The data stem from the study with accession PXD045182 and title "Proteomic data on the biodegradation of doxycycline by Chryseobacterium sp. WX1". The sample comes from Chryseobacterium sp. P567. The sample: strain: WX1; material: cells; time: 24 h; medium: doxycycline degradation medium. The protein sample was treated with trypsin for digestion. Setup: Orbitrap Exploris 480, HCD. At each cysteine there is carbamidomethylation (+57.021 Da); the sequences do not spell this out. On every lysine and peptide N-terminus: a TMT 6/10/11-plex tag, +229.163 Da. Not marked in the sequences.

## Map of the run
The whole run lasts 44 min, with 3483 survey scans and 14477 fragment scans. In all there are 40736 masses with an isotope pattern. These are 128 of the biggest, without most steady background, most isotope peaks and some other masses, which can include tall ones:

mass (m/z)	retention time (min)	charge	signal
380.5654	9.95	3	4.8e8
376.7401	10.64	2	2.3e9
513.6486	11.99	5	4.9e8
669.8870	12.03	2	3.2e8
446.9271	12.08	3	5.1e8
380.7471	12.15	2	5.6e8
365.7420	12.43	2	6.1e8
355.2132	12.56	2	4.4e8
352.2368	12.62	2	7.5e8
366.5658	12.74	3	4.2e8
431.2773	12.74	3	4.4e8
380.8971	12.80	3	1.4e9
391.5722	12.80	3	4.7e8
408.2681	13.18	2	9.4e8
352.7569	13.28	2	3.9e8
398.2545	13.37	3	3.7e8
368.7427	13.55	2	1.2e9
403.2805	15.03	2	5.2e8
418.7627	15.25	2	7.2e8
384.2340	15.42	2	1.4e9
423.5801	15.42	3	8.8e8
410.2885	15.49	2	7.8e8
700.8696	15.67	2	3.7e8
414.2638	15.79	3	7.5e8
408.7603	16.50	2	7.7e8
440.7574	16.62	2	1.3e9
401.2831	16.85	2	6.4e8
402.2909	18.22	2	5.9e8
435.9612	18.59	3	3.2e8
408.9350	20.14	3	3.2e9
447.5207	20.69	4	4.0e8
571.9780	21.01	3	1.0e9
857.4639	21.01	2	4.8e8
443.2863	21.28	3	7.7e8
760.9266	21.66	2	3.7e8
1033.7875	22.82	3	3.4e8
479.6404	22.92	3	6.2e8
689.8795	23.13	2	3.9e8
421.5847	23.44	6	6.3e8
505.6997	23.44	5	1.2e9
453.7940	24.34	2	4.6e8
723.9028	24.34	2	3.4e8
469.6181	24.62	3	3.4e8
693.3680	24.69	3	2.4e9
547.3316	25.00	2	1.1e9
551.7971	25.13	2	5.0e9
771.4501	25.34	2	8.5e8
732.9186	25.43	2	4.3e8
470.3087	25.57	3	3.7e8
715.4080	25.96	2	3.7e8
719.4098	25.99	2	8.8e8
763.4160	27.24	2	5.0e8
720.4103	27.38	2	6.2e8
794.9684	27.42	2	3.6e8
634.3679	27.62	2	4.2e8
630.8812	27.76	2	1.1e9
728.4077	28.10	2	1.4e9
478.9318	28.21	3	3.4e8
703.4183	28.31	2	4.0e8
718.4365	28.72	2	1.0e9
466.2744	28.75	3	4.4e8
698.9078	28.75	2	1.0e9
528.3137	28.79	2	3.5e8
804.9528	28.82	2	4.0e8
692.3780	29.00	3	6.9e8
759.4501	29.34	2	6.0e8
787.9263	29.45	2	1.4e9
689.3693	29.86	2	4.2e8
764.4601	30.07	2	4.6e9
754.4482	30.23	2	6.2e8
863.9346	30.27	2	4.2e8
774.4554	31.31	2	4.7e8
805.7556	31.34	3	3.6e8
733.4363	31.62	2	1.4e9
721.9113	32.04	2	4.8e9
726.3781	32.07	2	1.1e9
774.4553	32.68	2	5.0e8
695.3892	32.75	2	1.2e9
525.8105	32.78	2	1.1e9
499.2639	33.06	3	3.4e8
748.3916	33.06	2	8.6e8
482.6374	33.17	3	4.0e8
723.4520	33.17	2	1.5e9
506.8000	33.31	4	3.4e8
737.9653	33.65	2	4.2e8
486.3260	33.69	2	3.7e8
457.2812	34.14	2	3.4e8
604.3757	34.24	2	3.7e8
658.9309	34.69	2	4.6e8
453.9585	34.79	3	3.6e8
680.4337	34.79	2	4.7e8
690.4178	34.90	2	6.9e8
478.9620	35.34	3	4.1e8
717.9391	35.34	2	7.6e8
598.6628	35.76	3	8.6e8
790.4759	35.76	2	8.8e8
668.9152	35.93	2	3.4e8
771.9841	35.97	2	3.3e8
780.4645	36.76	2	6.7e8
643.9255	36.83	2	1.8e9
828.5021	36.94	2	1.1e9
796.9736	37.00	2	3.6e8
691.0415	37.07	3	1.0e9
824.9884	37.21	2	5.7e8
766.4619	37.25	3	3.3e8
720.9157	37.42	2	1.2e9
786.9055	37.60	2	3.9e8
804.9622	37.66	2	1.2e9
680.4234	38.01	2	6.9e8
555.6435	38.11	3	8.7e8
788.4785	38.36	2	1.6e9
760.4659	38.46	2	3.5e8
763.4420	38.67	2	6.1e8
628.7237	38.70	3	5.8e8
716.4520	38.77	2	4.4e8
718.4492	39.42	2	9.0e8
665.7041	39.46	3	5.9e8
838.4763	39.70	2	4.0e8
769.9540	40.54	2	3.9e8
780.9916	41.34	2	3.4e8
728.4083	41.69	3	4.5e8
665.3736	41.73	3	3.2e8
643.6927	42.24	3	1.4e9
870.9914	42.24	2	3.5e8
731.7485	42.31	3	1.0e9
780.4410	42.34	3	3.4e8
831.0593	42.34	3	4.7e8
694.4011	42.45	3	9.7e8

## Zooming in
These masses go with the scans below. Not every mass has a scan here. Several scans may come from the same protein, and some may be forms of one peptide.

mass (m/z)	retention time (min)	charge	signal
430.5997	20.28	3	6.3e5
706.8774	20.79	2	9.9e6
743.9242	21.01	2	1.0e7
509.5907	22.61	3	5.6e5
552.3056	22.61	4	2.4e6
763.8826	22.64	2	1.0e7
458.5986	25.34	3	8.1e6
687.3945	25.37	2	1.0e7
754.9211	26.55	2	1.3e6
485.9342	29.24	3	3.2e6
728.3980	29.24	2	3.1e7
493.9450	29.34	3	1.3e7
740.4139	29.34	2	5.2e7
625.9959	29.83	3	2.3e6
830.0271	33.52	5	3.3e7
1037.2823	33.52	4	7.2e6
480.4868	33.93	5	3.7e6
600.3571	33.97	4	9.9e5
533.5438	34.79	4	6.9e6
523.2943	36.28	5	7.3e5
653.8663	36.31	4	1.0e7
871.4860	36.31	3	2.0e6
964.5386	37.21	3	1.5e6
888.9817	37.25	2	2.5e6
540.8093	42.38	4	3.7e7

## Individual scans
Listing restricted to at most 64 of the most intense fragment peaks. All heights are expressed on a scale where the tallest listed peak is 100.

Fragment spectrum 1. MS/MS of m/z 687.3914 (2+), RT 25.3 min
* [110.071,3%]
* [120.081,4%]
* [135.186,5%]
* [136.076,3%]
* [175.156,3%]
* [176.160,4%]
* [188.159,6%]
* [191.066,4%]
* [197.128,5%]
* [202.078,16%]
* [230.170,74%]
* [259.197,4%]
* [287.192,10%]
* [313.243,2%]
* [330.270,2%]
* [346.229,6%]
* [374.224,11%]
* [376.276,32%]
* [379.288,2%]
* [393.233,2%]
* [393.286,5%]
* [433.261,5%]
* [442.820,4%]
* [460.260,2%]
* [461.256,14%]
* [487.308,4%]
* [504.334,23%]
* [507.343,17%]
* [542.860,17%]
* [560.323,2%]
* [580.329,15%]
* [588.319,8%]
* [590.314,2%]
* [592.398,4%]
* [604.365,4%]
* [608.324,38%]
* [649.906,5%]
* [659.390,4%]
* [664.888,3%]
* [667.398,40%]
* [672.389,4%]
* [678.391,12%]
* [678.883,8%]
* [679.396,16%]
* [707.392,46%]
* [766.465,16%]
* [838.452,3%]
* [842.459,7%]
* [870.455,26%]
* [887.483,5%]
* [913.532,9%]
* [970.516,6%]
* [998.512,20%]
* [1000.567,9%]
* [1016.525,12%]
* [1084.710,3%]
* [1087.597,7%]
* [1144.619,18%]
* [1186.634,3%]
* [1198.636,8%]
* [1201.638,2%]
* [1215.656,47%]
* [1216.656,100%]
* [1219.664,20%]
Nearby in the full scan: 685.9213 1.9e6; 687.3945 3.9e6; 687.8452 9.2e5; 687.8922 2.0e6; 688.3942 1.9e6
Marked peaks: 376.276 (y1 +K) | 504.334 (y2 +Q) | 667.398 (y3 +Y) | 766.465 (y4 +V) | 913.532 (y5 +F) | 1000.567 (y6 +S) | 1087.597 (y7 +S) | 287.192 (b1 +G) | 374.224 (b2 +S) | 461.256 (b3 +S) | 608.324 (b4 +F) | 707.392 (b5 +V) | 870.455 (b6 +Y) | 998.512 (b7 +Q) | 487.308 (y2-NH3) | 590.314 (b4-H2O) | 259.197 (a1) | 346.229 (a2) | 433.261 (a3) | 580.329 (a4) | 679.396 (a5) | 842.459 (a6) | 970.516 (a7) | 678.391 (parent-H2O(2+)) | 678.883 (parent-NH3(2+)) | 120.081 (F immonium) | 136.076 (Y immonium) | 230.170 (tag ion)
Possible peptides:
* GSSFVYQK (very likely, 90%)

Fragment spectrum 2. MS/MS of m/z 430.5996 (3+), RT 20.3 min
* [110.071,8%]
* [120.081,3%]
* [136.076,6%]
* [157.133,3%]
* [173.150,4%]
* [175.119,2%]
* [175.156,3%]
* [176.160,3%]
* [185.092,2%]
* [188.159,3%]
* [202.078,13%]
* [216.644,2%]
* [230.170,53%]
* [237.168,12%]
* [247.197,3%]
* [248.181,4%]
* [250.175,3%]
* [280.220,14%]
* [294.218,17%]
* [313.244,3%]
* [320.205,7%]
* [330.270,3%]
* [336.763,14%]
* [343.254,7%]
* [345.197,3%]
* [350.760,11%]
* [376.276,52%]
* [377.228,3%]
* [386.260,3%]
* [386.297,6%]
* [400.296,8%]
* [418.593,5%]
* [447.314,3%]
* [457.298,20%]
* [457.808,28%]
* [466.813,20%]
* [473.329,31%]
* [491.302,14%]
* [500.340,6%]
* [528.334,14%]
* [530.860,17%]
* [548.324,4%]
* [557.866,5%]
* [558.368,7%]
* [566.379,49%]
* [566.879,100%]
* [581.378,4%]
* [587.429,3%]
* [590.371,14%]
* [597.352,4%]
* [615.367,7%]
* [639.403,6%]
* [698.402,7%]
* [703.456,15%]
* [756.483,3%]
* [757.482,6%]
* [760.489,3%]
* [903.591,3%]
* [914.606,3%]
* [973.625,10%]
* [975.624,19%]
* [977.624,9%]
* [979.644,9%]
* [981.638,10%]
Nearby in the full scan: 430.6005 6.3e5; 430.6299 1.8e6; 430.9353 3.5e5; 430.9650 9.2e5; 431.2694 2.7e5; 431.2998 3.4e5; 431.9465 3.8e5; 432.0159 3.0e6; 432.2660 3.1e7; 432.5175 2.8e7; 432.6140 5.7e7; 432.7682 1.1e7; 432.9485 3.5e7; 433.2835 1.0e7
Marked peaks: 376.276 (y1 +K) | 473.329 (y2 +P) | 237.168 (y2(2+)) | 343.254 (b1 +L) | 457.298 (b2 +N) | 528.334 (b3 +A) | 615.367 (b4 +S) | 597.352 (b4-H2O) | 698.402 (b5-H2O) | 500.340 (a3) | 230.170 (tag ion)
Possible peptides:
* LNASTTPK (very likely, 85%)

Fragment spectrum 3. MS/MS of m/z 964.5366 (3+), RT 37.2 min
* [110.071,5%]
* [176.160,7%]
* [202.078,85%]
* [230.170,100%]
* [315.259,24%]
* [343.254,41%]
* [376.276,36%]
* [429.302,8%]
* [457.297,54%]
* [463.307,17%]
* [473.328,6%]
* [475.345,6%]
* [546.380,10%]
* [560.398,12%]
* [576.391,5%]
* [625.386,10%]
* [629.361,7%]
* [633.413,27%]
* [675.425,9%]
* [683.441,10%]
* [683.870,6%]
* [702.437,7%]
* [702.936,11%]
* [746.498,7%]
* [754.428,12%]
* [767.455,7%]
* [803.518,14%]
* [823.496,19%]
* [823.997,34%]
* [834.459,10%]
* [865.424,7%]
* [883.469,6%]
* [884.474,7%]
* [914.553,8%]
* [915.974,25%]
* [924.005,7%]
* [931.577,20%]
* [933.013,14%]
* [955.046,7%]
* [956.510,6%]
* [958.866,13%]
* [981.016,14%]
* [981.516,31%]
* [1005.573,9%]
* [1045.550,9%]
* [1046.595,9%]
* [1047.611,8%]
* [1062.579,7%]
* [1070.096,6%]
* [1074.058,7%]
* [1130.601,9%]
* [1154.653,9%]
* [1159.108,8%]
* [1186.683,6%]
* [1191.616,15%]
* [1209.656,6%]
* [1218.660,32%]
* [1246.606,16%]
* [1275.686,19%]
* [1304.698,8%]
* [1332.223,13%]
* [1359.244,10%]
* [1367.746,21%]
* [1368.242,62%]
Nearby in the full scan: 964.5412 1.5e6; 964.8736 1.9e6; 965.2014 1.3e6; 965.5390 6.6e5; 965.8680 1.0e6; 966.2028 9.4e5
Marked peaks: 376.276 (y1 +K) | 463.307 (y2 +S) | 576.391 (y3 +L) | 633.413 (y4 +G) | 746.498 (y5 +I) | 803.518 (y6 +G) | 931.577 (y7 +Q) | 1046.595 (y8 +D) | 702.437 (y9(2+) +K) | 823.496 (y11(2+) +IE) | 343.254 (b1 +I) | 457.297 (b2 +N) | 625.386 (b4 +PA) | 754.428 (b5 +E) | 883.469 (b6 +E) | 1246.606 (b9 +TFD) | 981.016 (b13(2+)) | 914.553 (y7-NH3) | 315.259 (a1) | 429.302 (a2) | 958.866 (parent-NH3(3+)) | 230.170 (tag ion) | 823.997 (y11(2+) M+1) | 981.516 (b13(2+) M+1)
Possible peptides:
* INPAEETFDIEKDQGIGLSK (near certain, 99%)

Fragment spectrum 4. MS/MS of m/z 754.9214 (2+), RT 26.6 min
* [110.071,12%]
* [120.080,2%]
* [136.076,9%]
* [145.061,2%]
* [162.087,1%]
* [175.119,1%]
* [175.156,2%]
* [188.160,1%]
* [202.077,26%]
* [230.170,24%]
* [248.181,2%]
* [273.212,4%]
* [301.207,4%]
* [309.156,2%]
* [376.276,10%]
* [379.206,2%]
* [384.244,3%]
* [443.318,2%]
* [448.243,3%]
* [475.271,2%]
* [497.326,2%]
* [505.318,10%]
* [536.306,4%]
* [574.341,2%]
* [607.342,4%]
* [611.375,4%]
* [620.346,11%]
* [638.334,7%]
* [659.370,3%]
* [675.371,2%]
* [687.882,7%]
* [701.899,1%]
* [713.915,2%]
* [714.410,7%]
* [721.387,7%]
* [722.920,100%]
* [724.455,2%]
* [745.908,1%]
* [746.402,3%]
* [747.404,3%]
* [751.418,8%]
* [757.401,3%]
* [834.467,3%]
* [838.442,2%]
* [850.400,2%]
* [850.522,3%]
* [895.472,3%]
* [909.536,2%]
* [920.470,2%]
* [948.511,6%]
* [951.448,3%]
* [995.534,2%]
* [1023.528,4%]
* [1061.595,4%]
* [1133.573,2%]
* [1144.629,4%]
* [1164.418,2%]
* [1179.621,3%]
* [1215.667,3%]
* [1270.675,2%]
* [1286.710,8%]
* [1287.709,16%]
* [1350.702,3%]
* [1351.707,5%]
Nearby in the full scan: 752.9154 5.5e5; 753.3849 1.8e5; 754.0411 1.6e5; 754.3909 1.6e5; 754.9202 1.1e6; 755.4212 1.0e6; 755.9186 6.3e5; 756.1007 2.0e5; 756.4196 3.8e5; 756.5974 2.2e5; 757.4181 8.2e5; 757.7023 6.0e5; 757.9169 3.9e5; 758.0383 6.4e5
Marked peaks: 376.276 (y1 +K) | 536.306 (y2 +C) | 607.342 (y3 +A) | 721.387 (y4 +N) | 834.467 (y5 +I) | 948.511 (y6 +N) | 1061.595 (y7 +L) | 301.207 (b1 +A) | 448.243 (b2 +M[+15.9949]) | 675.371 (b4 +LN) | 1133.573 (b8) | 1144.629 (y8-CH4SO) | 384.244 (b2-CH4SO) | 497.326 (b3-CH4SO) | 611.375 (b4-CH4SO) | 724.455 (b5-CH4SO) | 909.536 (b7-CH4SO) | 273.212 (a1) | 722.920 (parent-CH4SO(2+)) | 745.908 (parent-H2O(2+)) | 746.402 (parent-NH3(2+)) | 230.170 (tag ion)
Possible peptides:
* AM[+15.9949]LNINACK (very likely, 90%)

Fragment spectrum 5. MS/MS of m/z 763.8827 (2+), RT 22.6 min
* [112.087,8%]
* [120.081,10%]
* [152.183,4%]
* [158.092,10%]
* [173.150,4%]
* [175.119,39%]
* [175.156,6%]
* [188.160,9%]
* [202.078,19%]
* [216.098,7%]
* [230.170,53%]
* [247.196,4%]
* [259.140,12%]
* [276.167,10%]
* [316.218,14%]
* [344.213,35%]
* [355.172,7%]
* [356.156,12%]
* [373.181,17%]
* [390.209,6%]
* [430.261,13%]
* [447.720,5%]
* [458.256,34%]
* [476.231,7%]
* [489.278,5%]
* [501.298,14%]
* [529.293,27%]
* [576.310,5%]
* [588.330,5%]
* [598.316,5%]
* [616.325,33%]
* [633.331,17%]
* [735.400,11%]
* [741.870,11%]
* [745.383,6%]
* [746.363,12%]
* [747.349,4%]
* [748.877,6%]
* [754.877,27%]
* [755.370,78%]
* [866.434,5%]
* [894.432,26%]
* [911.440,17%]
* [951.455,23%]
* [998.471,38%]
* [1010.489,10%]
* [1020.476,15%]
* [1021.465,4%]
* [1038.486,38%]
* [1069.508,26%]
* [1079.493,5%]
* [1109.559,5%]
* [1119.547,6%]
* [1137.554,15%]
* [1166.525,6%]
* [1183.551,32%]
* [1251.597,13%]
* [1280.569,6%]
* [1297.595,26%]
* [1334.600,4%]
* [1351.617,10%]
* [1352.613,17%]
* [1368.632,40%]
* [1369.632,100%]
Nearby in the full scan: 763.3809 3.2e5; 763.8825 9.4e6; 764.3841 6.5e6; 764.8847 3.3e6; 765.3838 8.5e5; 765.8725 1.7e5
Marked peaks: 175.119 (y1 +R) | 276.167 (y2 +T) | 390.209 (y3 +N) | 489.278 (y4 +V) | 576.310 (y5 +S) | 633.331 (y6 +G) | 911.440 (y8 +FM) | 998.471 (y9 +S) | 1069.508 (y10 +A) | 1183.551 (y11 +N) | 344.213 (b1 +N) | 458.256 (b2 +N) | 529.293 (b3 +A) | 616.325 (b4 +S) | 894.432 (b6 +FM) | 951.455 (b7 +G) | 1038.486 (b8 +S) | 1137.554 (b9 +V) | 1251.597 (b10 +N) | 158.092 (y1-NH3) | 259.140 (y2-NH3) | 373.181 (y3-NH3) | 747.349 (y7-NH3) | 1166.525 (y11-NH3) | 598.316 (b4-H2O) | 745.383 (b5-H2O) | 746.363 (b5-NH3) | 1020.476 (b8-H2O) | 1021.465 (b8-NH3) | 1119.547 (b9-H2O) | 316.218 (a1) | 430.261 (a2) | 501.298 (a3) | 588.330 (a4) | 866.434 (a6) | 1010.489 (a8) | 1109.559 (a9) | 754.877 (parent-H2O(2+)) | 755.370 (parent-NH3(2+)) | 216.098 (NT internal) | 112.087 (R-NH3 immonium) | 120.081 (F immonium) | 230.170 (tag ion)
Possible peptides:
* NNASFMGSVNTR (near certain, 99%)

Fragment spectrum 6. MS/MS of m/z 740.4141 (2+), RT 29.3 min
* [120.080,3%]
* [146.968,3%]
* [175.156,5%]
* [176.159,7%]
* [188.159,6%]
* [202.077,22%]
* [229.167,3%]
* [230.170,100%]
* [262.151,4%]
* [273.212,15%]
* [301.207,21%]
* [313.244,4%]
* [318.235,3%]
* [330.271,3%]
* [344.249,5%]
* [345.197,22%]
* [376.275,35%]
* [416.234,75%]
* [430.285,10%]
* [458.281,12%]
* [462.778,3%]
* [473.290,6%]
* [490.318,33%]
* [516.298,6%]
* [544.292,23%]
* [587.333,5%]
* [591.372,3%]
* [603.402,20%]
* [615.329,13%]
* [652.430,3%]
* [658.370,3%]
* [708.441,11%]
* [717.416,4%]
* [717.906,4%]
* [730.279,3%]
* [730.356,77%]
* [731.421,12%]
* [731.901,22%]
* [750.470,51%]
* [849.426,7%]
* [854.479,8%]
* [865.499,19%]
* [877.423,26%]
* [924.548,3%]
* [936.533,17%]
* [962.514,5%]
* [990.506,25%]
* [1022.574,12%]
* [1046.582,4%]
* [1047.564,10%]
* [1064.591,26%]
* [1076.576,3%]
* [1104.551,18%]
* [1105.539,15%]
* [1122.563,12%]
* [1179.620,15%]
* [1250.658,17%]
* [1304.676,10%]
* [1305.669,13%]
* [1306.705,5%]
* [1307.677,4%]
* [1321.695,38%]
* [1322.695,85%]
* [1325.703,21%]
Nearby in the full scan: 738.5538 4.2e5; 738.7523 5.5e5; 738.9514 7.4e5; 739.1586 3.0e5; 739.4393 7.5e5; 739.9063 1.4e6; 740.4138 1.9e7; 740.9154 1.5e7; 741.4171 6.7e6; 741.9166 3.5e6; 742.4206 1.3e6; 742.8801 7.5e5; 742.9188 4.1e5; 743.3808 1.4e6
Marked peaks: 376.275 (y1 +K) | 490.318 (y2 +N) | 603.402 (y3 +L) | 750.470 (y4 +F) | 865.499 (y5 +D) | 936.533 (y6 +A) | 1064.591 (y7 +Q) | 1179.620 (y8 +D) | 301.207 (b1 +A) | 416.234 (b2 +D) | 544.292 (b3 +Q) | 615.329 (b4 +A) | 730.356 (b5 +D) | 877.423 (b6 +F) | 990.506 (b7 +L) | 1104.551 (b8 +N) | 473.290 (y2-NH3) | 1046.582 (y7-H2O) | 1047.564 (y7-NH3) | 273.212 (a1) | 516.298 (a3) | 587.333 (a4) | 849.426 (a6) | 962.514 (a7) | 731.901 (parent-NH3(2+)) | 120.080 (F immonium) | 230.170 (tag ion)
Possible peptides:
* ADQADFLNK (near certain, 99%)

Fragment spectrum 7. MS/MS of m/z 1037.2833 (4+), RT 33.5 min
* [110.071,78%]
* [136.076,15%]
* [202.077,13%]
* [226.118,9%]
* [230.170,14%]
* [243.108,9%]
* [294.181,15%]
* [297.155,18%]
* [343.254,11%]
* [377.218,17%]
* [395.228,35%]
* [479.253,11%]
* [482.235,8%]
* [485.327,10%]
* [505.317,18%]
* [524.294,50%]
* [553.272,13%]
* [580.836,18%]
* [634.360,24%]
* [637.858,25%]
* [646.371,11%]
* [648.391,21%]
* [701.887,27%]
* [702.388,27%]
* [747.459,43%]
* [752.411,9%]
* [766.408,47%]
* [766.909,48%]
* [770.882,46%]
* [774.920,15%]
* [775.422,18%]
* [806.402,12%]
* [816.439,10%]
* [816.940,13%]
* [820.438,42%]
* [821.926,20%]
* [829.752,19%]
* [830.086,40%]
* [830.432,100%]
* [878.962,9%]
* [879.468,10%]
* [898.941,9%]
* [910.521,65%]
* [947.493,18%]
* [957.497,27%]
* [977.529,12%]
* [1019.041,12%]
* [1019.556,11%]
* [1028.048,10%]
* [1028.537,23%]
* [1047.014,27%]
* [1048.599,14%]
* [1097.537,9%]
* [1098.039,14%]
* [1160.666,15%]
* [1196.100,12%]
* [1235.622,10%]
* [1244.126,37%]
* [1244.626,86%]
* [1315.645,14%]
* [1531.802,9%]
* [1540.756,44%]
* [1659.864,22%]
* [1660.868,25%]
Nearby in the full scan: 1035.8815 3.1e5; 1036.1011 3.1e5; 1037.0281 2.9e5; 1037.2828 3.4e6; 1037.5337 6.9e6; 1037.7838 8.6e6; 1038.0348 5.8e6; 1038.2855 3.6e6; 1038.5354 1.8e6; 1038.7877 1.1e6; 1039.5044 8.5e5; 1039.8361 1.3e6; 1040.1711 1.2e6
Marked peaks: 505.317 (y2 +KE) | 634.360 (y3 +E) | 820.438 (y4 +W) | 957.497 (y5 +H) | 479.253 (y5(2+)) | 1028.537 (y6 +A) | 1315.645 (y9 +GTE) | 1540.756 (y11 +PQ) | 770.882 (y11(2+)) | 806.402 (y12(2+) +A) | 898.941 (y15(2+) +GGA) | 1047.014 (y18(2+) +PAQ) | 1097.537 (y19(2+) +T) | 1244.126 (y22(2+) +PPV) | 829.752 (y22(3+)) | 343.254 (b1 +I) | 485.327 (b3 +AA) | 648.391 (b4 +Y) | 747.459 (b5 +V) | 910.521 (b6 +Y) | 524.294 (b7(2+) +H) | 1160.666 (b8 +I) | 580.836 (b8(2+)) | 637.858 (b9(2+) +N) | 701.887 (b10(2+) +Q) | 1531.802 (b11 +E) | 766.408 (b11(2+)) | 1659.864 (b12 +Q) | 830.432 (b12(2+)) | 878.962 (b13(2+) +P) | 1235.622 (y22-NH3(2+)) | 821.926 (b12-NH3(2+)) | 1019.041 (b16-NH3(2+)) | 226.118 (QP internal) | 243.108 (NQ internal) | 294.181 (PPV internal) | 297.155 (PAQ internal) | 395.228 (PPVT internal) | 482.235 (PAQGGA internal) | 110.071 (H immonium) | 136.076 (Y immonium) | 230.170 (tag ion) | 702.388 (b10(2+) M+1) | 766.909 (b11(2+) M+1) | 830.086 (y22(3+) M+1) | 879.468 (b13(2+) M+1) | 1098.039 (y19(2+) M+1) | 1244.626 (y22(2+) M+1) | 1660.868 (b12 M+1)
Possible peptides:
* IAAYVYHINQEQPPVTPAQGGAAPQGTEAHWEKE (near certain, 99%)

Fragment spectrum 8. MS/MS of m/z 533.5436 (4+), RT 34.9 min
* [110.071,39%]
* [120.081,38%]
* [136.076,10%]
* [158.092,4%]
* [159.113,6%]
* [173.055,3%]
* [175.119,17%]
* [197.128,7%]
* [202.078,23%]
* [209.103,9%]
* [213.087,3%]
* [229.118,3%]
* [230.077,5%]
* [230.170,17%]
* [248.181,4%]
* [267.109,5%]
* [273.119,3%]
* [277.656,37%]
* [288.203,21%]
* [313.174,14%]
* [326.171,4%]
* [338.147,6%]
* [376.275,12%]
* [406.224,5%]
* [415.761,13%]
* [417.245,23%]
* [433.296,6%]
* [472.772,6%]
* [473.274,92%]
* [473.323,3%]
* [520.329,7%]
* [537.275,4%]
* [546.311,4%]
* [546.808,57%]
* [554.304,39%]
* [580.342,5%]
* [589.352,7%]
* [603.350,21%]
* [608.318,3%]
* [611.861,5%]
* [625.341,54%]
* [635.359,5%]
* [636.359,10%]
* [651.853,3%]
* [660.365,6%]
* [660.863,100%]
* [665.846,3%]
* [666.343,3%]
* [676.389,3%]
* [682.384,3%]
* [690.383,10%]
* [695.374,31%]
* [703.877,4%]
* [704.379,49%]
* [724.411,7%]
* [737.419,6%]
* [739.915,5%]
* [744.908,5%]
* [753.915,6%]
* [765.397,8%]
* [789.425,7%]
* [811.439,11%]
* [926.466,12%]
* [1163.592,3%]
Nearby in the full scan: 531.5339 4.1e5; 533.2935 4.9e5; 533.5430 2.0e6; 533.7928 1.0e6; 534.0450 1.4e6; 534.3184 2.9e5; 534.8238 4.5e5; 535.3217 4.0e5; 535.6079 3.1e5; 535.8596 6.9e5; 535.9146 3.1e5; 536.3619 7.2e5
Marked peaks: 175.119 (y1 +R) | 288.203 (y2 +L) | 417.245 (y3 +E) | 554.304 (y4 +H) | 277.656 (y4(2+)) | 625.341 (y5 +A) | 313.174 (y5(2+)) | 724.411 (y6 +V) | 811.439 (y7 +S) | 406.224 (y7(2+)) | 926.466 (y8 +D) | 415.761 (b3(2+) +QKD) | 473.274 (b4(2+) +D) | 546.808 (b5(2+) +F) | 603.350 (b6(2+) +L) | 660.863 (b7(2+) +D) | 704.379 (b8(2+) +S) | 753.915 (b9(2+) +V) | 789.425 (b10(2+) +A) | 158.092 (y1-NH3) | 537.275 (y4-NH3) | 608.318 (y5-NH3) | 651.853 (b7-H2O(2+)) | 695.374 (b8-H2O(2+)) | 744.908 (b9-H2O(2+)) | 209.103 (AH internal) | 229.118 (LD internal) | 267.109 (HE internal) | 338.147 (AHE internal) | 110.071 (H immonium) | 120.081 (F immonium) | 230.170 (tag ion)
Possible peptides:
* QKDDFLDSVAHELR (near certain, 99%)

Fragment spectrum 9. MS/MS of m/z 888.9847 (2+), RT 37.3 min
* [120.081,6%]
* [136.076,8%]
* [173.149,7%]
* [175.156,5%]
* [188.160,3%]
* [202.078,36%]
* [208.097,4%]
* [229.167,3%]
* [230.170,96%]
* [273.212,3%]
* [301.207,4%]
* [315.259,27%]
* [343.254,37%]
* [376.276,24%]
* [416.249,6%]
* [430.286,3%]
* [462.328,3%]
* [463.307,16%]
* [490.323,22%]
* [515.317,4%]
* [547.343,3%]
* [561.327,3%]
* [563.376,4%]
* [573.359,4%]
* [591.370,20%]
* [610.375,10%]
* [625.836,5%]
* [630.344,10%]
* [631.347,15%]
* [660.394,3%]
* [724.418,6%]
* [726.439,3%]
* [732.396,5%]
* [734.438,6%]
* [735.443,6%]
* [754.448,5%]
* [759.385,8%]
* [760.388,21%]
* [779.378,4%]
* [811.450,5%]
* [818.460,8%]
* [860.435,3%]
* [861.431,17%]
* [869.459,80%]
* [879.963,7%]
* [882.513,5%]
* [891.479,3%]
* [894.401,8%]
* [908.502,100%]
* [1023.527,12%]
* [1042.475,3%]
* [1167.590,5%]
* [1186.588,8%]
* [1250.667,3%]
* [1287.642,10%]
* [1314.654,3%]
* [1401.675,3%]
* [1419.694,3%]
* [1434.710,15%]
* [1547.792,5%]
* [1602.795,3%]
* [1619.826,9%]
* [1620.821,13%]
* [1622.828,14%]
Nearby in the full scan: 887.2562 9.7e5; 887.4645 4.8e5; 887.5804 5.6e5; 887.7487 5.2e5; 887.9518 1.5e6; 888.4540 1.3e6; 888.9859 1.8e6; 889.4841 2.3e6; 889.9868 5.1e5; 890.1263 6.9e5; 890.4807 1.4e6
Marked peaks: 376.276 (y1 +K) | 463.307 (y2 +S) | 610.375 (y3 +F) | 724.418 (y4 +N) | 811.450 (y5 +S) | 908.502 (y6 +P) | 1023.527 (y7 +D) | 1186.588 (y8 +Y) | 1287.642 (y9 +T) | 1434.710 (y10 +F) | 343.254 (b1 +I) | 490.323 (b2 +F) | 591.370 (b3 +T) | 869.459 (b5 +YD) | 1167.590 (b8 +PSN) | 1314.654 (b9 +F) | 1401.675 (b10 +S) | 891.479 (y6-NH3) | 573.359 (b3-H2O) | 315.259 (a1) | 462.328 (a2) | 563.376 (a3) | 120.081 (F immonium) | 136.076 (Y immonium) | 230.170 (tag ion)
Possible peptides:
* IFTYDPSNFSK (near certain, 99%)

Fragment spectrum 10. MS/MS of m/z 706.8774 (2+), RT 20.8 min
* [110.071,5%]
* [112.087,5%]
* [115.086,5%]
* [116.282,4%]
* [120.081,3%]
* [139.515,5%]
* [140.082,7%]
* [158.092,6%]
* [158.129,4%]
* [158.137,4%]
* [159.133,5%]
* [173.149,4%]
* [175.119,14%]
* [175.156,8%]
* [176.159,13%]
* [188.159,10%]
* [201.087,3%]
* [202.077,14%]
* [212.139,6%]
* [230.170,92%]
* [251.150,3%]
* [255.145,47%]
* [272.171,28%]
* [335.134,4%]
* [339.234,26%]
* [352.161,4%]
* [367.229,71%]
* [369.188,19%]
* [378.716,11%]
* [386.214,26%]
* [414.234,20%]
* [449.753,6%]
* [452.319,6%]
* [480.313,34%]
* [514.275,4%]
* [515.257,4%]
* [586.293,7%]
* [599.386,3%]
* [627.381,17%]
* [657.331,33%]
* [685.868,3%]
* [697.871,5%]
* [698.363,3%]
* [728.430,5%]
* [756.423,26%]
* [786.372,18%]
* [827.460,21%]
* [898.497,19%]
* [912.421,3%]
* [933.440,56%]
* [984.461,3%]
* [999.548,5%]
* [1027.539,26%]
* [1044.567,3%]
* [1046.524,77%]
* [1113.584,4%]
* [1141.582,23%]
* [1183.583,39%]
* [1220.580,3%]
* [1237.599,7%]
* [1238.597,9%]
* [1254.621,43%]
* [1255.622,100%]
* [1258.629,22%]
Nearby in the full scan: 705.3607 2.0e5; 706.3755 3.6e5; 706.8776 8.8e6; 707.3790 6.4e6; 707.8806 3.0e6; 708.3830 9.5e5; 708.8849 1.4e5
Marked peaks: 175.119 (y1 +R) | 272.171 (y2 +P) | 386.214 (y3 +N) | 515.257 (y4 +E) | 586.293 (y5 +A) | 657.331 (y6 +A) | 786.372 (y7 +E) | 933.440 (y8 +F) | 1046.524 (y9 +L) | 367.229 (b1 +H) | 480.313 (b2 +L) | 627.381 (b3 +F) | 756.423 (b4 +E) | 827.460 (b5 +A) | 414.234 (b5(2+)) | 898.497 (b6 +A) | 449.753 (b6(2+)) | 1027.539 (b7 +E) | 514.275 (b7(2+)) | 1141.582 (b8 +N) | 158.092 (y1-NH3) | 255.145 (y2-NH3) | 369.188 (y3-NH3) | 339.234 (a1) | 452.319 (a2) | 599.386 (a3) | 728.430 (a4) | 999.548 (a7) | 1113.584 (a8) | 697.871 (parent-H2O(2+)) | 698.363 (parent-NH3(2+)) | 201.087 (EA internal) | 110.071 (H immonium) | 112.087 (R-NH3 immonium) | 120.081 (F immonium) | 230.170 (tag ion)
Possible peptides:
* HLFEAAENPR (near certain, 99%)

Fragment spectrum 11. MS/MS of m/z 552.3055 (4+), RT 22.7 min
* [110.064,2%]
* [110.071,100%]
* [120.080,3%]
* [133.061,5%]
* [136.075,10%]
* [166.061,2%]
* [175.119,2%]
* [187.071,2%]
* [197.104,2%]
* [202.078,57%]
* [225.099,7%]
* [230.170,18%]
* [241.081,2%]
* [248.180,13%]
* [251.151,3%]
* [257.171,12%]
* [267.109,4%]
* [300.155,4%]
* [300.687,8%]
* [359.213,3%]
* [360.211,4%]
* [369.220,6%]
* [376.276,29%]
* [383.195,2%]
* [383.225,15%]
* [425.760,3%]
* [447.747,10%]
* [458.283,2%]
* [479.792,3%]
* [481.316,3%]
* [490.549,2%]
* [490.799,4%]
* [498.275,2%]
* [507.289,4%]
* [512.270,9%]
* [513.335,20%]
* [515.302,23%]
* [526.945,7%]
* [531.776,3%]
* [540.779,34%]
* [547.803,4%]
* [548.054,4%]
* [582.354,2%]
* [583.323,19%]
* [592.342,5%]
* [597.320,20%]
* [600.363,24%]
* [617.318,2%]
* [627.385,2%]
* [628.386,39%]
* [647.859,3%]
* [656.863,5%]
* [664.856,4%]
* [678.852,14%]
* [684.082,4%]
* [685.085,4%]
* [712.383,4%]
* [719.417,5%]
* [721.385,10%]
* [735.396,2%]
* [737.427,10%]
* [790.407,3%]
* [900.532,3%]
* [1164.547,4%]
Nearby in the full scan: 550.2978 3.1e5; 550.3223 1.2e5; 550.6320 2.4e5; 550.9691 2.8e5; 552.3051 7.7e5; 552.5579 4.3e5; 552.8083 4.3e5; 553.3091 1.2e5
Marked peaks: 376.276 (y1 +K) | 513.335 (y2 +H) | 257.171 (y2(2+)) | 600.363 (y3 +S) | 300.687 (y3(2+)) | 737.427 (y4 +H) | 369.220 (y4(2+)) | 425.760 (y5(2+) +I) | 507.289 (y6(2+) +Y) | 592.342 (y8(2+) +GI) | 656.863 (y9(2+) +E) | 721.385 (y10(2+) +E) | 526.945 (y11(3+) +H) | 359.213 (b1 +E) | 458.283 (b2 +V) | 515.302 (b3 +G) | 628.386 (b4 +I) | 383.225 (b5(2+) +H) | 447.747 (b6(2+) +E) | 512.270 (b7(2+) +E) | 540.779 (b8(2+) +G) | 597.320 (b9(2+) +I) | 678.852 (b10(2+) +Y) | 735.396 (b11(2+) +I) | 582.354 (y3-H2O) | 719.417 (y4-H2O) | 360.211 (y4-H2O(2+)) | 647.859 (y9-H2O(2+)) | 712.383 (y10-H2O(2+)) | 531.776 (b8-H2O(2+)) | 547.803 (parent-H2O(4+)) | 548.054 (parent-NH3(4+)) | 187.071 (EG internal) | 197.104 (HS-CO internal) | 225.099 (HS internal) | 251.151 (IH internal) | 267.109 (HE internal) | 300.155 (EGI internal) | 110.071 (H immonium) | 136.075 (Y immonium) | 230.170 (tag ion)
Possible peptides:
* EVGIHEEGIYIHSHK (near certain, 99%)

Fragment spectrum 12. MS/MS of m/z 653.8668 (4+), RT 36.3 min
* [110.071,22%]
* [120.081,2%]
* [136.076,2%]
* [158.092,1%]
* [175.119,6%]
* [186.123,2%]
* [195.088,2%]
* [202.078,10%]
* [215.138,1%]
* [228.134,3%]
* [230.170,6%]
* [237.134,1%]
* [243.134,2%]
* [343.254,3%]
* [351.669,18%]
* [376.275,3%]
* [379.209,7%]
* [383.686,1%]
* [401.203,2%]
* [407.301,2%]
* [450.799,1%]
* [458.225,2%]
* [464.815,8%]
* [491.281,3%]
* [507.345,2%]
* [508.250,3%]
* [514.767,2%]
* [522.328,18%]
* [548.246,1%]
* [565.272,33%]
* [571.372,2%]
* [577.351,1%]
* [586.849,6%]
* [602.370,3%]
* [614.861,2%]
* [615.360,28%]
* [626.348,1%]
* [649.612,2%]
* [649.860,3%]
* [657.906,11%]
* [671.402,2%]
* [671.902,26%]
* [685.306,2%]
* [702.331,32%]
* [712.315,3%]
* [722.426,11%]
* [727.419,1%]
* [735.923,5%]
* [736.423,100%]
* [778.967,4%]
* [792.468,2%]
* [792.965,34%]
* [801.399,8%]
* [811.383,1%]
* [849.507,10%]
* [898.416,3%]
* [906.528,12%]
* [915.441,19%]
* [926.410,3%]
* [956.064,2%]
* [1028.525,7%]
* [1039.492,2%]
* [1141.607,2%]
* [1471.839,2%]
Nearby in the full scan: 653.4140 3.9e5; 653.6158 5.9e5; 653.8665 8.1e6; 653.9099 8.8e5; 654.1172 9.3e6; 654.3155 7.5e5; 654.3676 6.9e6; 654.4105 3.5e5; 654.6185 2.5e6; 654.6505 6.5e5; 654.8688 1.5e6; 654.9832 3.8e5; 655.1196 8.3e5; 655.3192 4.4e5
Marked peaks: 175.119 (y1 +R) | 379.209 (y3 +GF) | 508.250 (y4 +E) | 565.272 (y5 +G) | 702.331 (y6 +H) | 351.669 (y6(2+)) | 801.399 (y7 +V) | 401.203 (y7(2+)) | 915.441 (y8 +N) | 458.225 (y8(2+)) | 1028.525 (y9 +I) | 514.767 (y9(2+)) | 1141.607 (y10 +I) | 343.254 (b1 +L) | 407.301 (b3(2+) +LK) | 464.815 (b4(2+) +D) | 522.328 (b5(2+) +D) | 586.849 (b6(2+) +E) | 615.360 (b7(2+) +G) | 671.902 (b8(2+) +L) | 1471.839 (b9 +E) | 736.423 (b9(2+)) | 792.965 (b10(2+) +I) | 849.507 (b11(2+) +I) | 906.528 (b12(2+) +N) | 956.064 (b13(2+) +V) | 158.092 (y1-NH3) | 548.246 (y5-NH3) | 685.306 (y6-NH3) | 898.416 (y8-NH3) | 727.419 (b9-H2O(2+)) | 649.612 (parent-NH3(4+)) | 195.088 (HG internal) | 215.138 (LE-CO internal) | 228.134 (IN internal) | 237.134 (VH internal) | 243.134 (LE internal) | 110.071 (H immonium) | 120.081 (F immonium) | 230.170 (tag ion) | 649.860 (parent-NH3(4+) M+1)
Possible peptides:
* LLKDDEGLEIINVHGEGFR (near certain, 99%)

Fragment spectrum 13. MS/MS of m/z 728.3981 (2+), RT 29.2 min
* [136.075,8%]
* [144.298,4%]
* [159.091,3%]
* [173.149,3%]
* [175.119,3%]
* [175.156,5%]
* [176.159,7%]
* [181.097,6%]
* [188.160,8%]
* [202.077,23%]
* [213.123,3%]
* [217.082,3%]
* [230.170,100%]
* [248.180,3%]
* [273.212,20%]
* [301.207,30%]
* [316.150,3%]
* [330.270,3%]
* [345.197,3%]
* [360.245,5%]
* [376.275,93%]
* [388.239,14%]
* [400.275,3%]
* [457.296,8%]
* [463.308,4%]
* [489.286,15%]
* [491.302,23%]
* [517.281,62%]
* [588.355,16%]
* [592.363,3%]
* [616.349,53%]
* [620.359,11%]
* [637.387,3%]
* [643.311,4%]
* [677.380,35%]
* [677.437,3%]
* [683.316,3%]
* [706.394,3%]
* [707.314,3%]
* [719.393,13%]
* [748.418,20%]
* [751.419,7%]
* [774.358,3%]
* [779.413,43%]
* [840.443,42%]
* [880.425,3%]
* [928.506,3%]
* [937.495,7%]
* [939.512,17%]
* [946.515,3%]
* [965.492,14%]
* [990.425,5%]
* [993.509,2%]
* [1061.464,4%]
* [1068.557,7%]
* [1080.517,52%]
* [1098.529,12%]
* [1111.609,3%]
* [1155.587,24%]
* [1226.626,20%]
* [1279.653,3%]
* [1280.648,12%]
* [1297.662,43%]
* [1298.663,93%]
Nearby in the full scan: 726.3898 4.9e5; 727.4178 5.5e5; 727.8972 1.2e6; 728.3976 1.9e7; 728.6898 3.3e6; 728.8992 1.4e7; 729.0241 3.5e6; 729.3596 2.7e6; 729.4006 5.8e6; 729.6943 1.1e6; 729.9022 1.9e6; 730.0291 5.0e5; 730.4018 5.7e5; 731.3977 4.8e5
Marked peaks: 376.275 (y1 +K) | 491.302 (y2 +D) | 677.380 (y3 +W) | 840.443 (y4 +Y) | 939.512 (y5 +V) | 1068.557 (y6 +E) | 1155.587 (y7 +S) | 301.207 (b1 +A) | 388.239 (b2 +S) | 517.281 (b3 +E) | 616.349 (b4 +V) | 779.413 (b5 +Y) | 965.492 (b6 +W) | 1080.517 (b7 +D) | 273.212 (a1) | 360.245 (a2) | 489.286 (a3) | 588.355 (a4) | 751.419 (a5) | 937.495 (a6) | 719.393 (parent-H2O(2+)) | 217.082 (SE internal) | 316.150 (SEV internal) | 136.075 (Y immonium) | 159.091 (W immonium) | 230.170 (tag ion)
Possible peptides:
* ASEVYWDK (near certain, 99%)

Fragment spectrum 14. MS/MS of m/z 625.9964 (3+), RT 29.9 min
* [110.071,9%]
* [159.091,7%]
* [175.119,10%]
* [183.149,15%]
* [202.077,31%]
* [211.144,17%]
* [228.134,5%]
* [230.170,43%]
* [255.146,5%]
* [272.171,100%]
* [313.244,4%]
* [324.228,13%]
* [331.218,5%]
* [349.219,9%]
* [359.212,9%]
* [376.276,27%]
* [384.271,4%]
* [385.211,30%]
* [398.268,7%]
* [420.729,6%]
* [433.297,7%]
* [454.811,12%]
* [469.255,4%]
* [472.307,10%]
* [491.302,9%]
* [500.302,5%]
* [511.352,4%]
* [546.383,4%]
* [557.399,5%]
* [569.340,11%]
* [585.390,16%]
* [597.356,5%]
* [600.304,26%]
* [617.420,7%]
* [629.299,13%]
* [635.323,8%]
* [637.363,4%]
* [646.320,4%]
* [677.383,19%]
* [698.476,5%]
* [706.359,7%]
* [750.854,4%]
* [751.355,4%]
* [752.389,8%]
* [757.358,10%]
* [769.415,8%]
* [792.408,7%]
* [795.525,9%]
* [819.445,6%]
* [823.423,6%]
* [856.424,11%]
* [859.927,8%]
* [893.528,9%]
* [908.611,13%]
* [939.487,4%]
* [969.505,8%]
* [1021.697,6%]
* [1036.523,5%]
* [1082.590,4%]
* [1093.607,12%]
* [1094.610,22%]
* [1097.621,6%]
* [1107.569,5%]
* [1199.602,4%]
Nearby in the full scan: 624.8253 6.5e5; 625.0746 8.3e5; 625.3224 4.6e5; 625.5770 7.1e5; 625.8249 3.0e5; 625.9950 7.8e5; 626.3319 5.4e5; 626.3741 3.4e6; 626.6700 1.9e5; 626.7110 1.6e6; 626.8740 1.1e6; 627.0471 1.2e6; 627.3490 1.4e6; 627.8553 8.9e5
Marked peaks: 376.276 (y1 +K) | 491.302 (y2 +D) | 677.383 (y3 +W) | 792.408 (y4 +D) | 1036.523 (y6 +PF) | 1107.569 (y7 +A) | 769.415 (b5) | 385.211 (b5(2+)) | 420.729 (b6(2+) +A) | 469.255 (b7(2+) +P) | 1199.602 (b9 +FD) | 600.304 (b9(2+)) | 750.854 (b11(2+) +WD) | 637.363 (b4-NH3) | 752.389 (b5-NH3) | 823.423 (b6-NH3) | 159.091 (W immonium) | 230.170 (tag ion) | 751.355 (b11(2+) M+1)
Possible peptides:
* GRPNDAPFDWDK (near certain, 99%)

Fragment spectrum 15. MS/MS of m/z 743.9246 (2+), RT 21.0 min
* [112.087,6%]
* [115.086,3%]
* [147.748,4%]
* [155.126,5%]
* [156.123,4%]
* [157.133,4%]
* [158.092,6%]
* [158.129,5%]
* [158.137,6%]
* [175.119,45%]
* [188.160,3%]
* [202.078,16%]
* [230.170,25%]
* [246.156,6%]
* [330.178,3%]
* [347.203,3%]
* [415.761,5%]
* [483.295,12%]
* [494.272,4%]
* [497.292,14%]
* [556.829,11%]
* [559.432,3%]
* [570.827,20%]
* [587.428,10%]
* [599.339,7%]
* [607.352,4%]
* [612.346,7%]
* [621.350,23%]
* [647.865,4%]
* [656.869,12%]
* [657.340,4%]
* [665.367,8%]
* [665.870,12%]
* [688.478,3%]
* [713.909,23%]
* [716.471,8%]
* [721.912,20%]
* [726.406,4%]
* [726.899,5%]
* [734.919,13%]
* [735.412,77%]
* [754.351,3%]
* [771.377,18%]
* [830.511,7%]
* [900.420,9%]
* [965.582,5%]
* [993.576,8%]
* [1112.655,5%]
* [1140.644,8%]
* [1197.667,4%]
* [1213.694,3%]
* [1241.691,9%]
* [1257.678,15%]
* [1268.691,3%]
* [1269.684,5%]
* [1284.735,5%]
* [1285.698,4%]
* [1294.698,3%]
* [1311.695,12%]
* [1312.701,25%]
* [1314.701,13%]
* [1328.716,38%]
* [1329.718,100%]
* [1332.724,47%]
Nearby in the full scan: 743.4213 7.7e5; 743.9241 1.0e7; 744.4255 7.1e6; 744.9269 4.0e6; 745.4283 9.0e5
Marked peaks: 175.119 (y1 +R) | 246.156 (y2 +A) | 347.203 (y3 +T) | 494.272 (y4 +F) | 657.340 (y5 +Y) | 771.377 (y6 +N) | 900.420 (y7 +E) | 587.428 (b1 +K) | 716.471 (b2 +E) | 830.511 (b3 +N) | 993.576 (b4 +Y) | 497.292 (b4(2+)) | 1140.644 (b5 +F) | 570.827 (b5(2+)) | 1241.691 (b6 +T) | 621.350 (b6(2+)) | 656.869 (b7(2+) +A) | 158.092 (y1-NH3) | 330.178 (y3-NH3) | 754.351 (y6-NH3) | 612.346 (b6-H2O(2+)) | 647.865 (b7-H2O(2+)) | 559.432 (a1) | 688.478 (a2) | 965.582 (a4) | 1112.655 (a5) | 1213.694 (a6) | 734.919 (parent-H2O(2+)) | 735.412 (parent-NH3(2+)) | 112.087 (R-NH3 immonium) | 230.170 (tag ion)
Possible peptides:
* KENYFTAR (near certain, 99%)

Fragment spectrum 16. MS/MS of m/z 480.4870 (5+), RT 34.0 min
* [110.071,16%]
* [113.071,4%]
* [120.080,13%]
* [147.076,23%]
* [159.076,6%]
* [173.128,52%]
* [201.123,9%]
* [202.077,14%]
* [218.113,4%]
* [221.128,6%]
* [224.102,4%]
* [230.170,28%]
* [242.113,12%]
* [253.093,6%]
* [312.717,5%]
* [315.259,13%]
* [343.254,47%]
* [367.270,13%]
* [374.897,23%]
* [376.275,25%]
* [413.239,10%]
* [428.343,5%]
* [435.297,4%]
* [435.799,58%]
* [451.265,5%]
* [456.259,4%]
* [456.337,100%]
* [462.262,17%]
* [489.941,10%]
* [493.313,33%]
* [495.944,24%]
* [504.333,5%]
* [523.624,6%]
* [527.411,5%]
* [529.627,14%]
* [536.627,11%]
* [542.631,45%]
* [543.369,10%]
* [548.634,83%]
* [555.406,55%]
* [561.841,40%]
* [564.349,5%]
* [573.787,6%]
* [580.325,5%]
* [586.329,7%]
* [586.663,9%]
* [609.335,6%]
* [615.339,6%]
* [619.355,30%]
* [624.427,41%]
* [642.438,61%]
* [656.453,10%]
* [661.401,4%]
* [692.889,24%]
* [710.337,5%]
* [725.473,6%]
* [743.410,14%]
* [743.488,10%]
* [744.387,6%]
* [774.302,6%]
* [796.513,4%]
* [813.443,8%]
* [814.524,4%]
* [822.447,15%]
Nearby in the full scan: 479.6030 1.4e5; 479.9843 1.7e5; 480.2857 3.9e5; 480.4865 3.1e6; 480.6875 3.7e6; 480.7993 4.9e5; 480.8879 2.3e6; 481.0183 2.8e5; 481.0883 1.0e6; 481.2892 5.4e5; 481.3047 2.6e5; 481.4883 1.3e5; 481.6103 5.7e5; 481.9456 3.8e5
Marked peaks: 376.275 (y1 +K) | 367.270 (y2(2+) +K) | 435.799 (y3(2+) +H) | 493.313 (y4(2+) +D) | 561.841 (y5(2+) +H) | 374.897 (y5(3+)) | 619.355 (y6(2+) +D) | 413.239 (y6(3+)) | 692.889 (y7(2+) +F) | 462.262 (y7(3+)) | 743.410 (y8(2+) +T) | 495.944 (y8(3+)) | 529.627 (y9(3+) +T) | 822.447 (y10(2+) +G) | 548.634 (y10(3+)) | 586.329 (y11(3+) +I) | 615.339 (y12(3+) +S) | 343.254 (b1 +I) | 456.337 (b2 +L) | 555.406 (b3 +V) | 642.438 (b4 +S) | 813.443 (y10-H2O(2+)) | 624.427 (b4-H2O) | 315.259 (a1) | 428.343 (a2) | 527.411 (a3) | 159.076 (GT internal) | 173.128 (SI-CO internal) | 201.123 (SI internal) | 253.093 (DH internal) | 110.071 (H immonium) | 120.080 (F immonium) | 230.170 (tag ion) | 586.663 (y11(3+) M+1)
Possible peptides:
* ILVSIGTTFDHDHKK (near certain, 99%)

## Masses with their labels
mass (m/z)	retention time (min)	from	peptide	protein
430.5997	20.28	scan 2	LNASTTPK	Erythromycin biosynthesis protein CIII-like C-terminal domain-containing protein (A0A411DKM4)
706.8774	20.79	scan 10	HLFEAAENPR	Nucleoid-associated protein (A0A411DJK3)
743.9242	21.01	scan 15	KENYFTAR	DNA-binding response regulator (A0A0N0ZXA0)
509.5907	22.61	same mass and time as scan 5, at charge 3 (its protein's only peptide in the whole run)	NNASFMGSVNTR	DUF2807 domain-containing protein (A0A411DN89) (rests on one peptide)
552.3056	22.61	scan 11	EVGIHEEGIYIHSHK	Erythromycin biosynthesis protein CIII-like C-terminal domain-containing protein (A0A411DKM4)
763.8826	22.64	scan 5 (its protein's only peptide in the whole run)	NNASFMGSVNTR	DUF2807 domain-containing protein (A0A411DN89) (rests on one peptide)
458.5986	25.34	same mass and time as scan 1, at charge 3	GSSFVYQK	YjgP/YjgQ family permease (A0A411DRB7)
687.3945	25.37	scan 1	GSSFVYQK	YjgP/YjgQ family permease (A0A411DRB7)
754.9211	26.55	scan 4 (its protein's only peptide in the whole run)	AM[+15.9949]LNINACK	aroC (rests on one peptide)
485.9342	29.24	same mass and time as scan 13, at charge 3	ASEVYWDK	YjgP/YjgQ family permease (A0A411DRB7)
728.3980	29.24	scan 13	ASEVYWDK	YjgP/YjgQ family permease (A0A411DRB7)
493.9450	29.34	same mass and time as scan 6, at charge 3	ADQADFLNK	Nucleoid-associated protein (A0A411DJK3)
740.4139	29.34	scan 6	ADQADFLNK	Nucleoid-associated protein (A0A411DJK3)
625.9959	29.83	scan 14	GRPNDAPFDWDK	Erythromycin biosynthesis protein CIII-like C-terminal domain-containing protein (A0A411DKM4)
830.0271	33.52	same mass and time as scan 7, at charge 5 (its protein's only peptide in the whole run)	IAAYVYHINQEQPPVTPAQGGAAPQGTEAHWEKE	C-type cytochrome (A0A411DP69) (rests on one peptide)
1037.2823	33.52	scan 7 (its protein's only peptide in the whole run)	IAAYVYHINQEQPPVTPAQGGAAPQGTEAHWEKE	C-type cytochrome (A0A411DP69) (rests on one peptide)
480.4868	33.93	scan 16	ILVSIGTTFDHDHKK	Erythromycin biosynthesis protein CIII-like C-terminal domain-containing protein (A0A411DKM4)
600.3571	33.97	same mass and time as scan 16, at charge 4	ILVSIGTTFDHDHKK	Erythromycin biosynthesis protein CIII-like C-terminal domain-containing protein (A0A411DKM4)
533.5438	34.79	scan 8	QKDDFLDSVAHELR	histidine kinase (A0AAD0YRY3)
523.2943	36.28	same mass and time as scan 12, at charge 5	LLKDDEGLEIINVHGEGFR	DNA-binding response regulator (A0A0N0ZXA0)
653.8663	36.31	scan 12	LLKDDEGLEIINVHGEGFR	DNA-binding response regulator (A0A0N0ZXA0)
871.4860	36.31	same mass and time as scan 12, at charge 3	LLKDDEGLEIINVHGEGFR	DNA-binding response regulator (A0A0N0ZXA0)
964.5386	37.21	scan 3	INPAEETFDIEKDQGIGLSK	Nucleoid-associated protein (A0A411DJK3)
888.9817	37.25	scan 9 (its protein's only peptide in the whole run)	IFTYDPSNFSK	AraC family transcriptional regulator (A0A411DT19) (rests on one peptide)
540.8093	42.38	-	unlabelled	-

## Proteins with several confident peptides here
- Scans 1 and 13: 2 peptides of YjgP/YjgQ family permease (EU348_17720, A0A411DRB7, Chryseobacterium indologenes). These scans cover residues 180-187 and 200-207 of its 370 residues.
- Scans 2, 11, 14 and 16: 4 peptides of Erythromycin biosynthesis protein CIII-like C-terminal domain-containing protein (EU348_06900, A0A411DKM4, Chryseobacterium indologenes). These scans cover residues 232-246, 570-584 and 612-631 of its 800 residues.
- Scans 3, 6 and 10: 3 peptides of Nucleoid-associated protein (EU348_04635, A0A411DJK3, Chryseobacterium indologenes). These scans cover residues 87-96, 134-153 and 226-234 of its 337 residues.
- Scans 12 and 15: 2 peptides of DNA-binding response regulator (AOB46_08200, A0A0N0ZXA0, Chryseobacterium indologenes). These scans cover residues 186-193 and 205-223 of its 228 residues.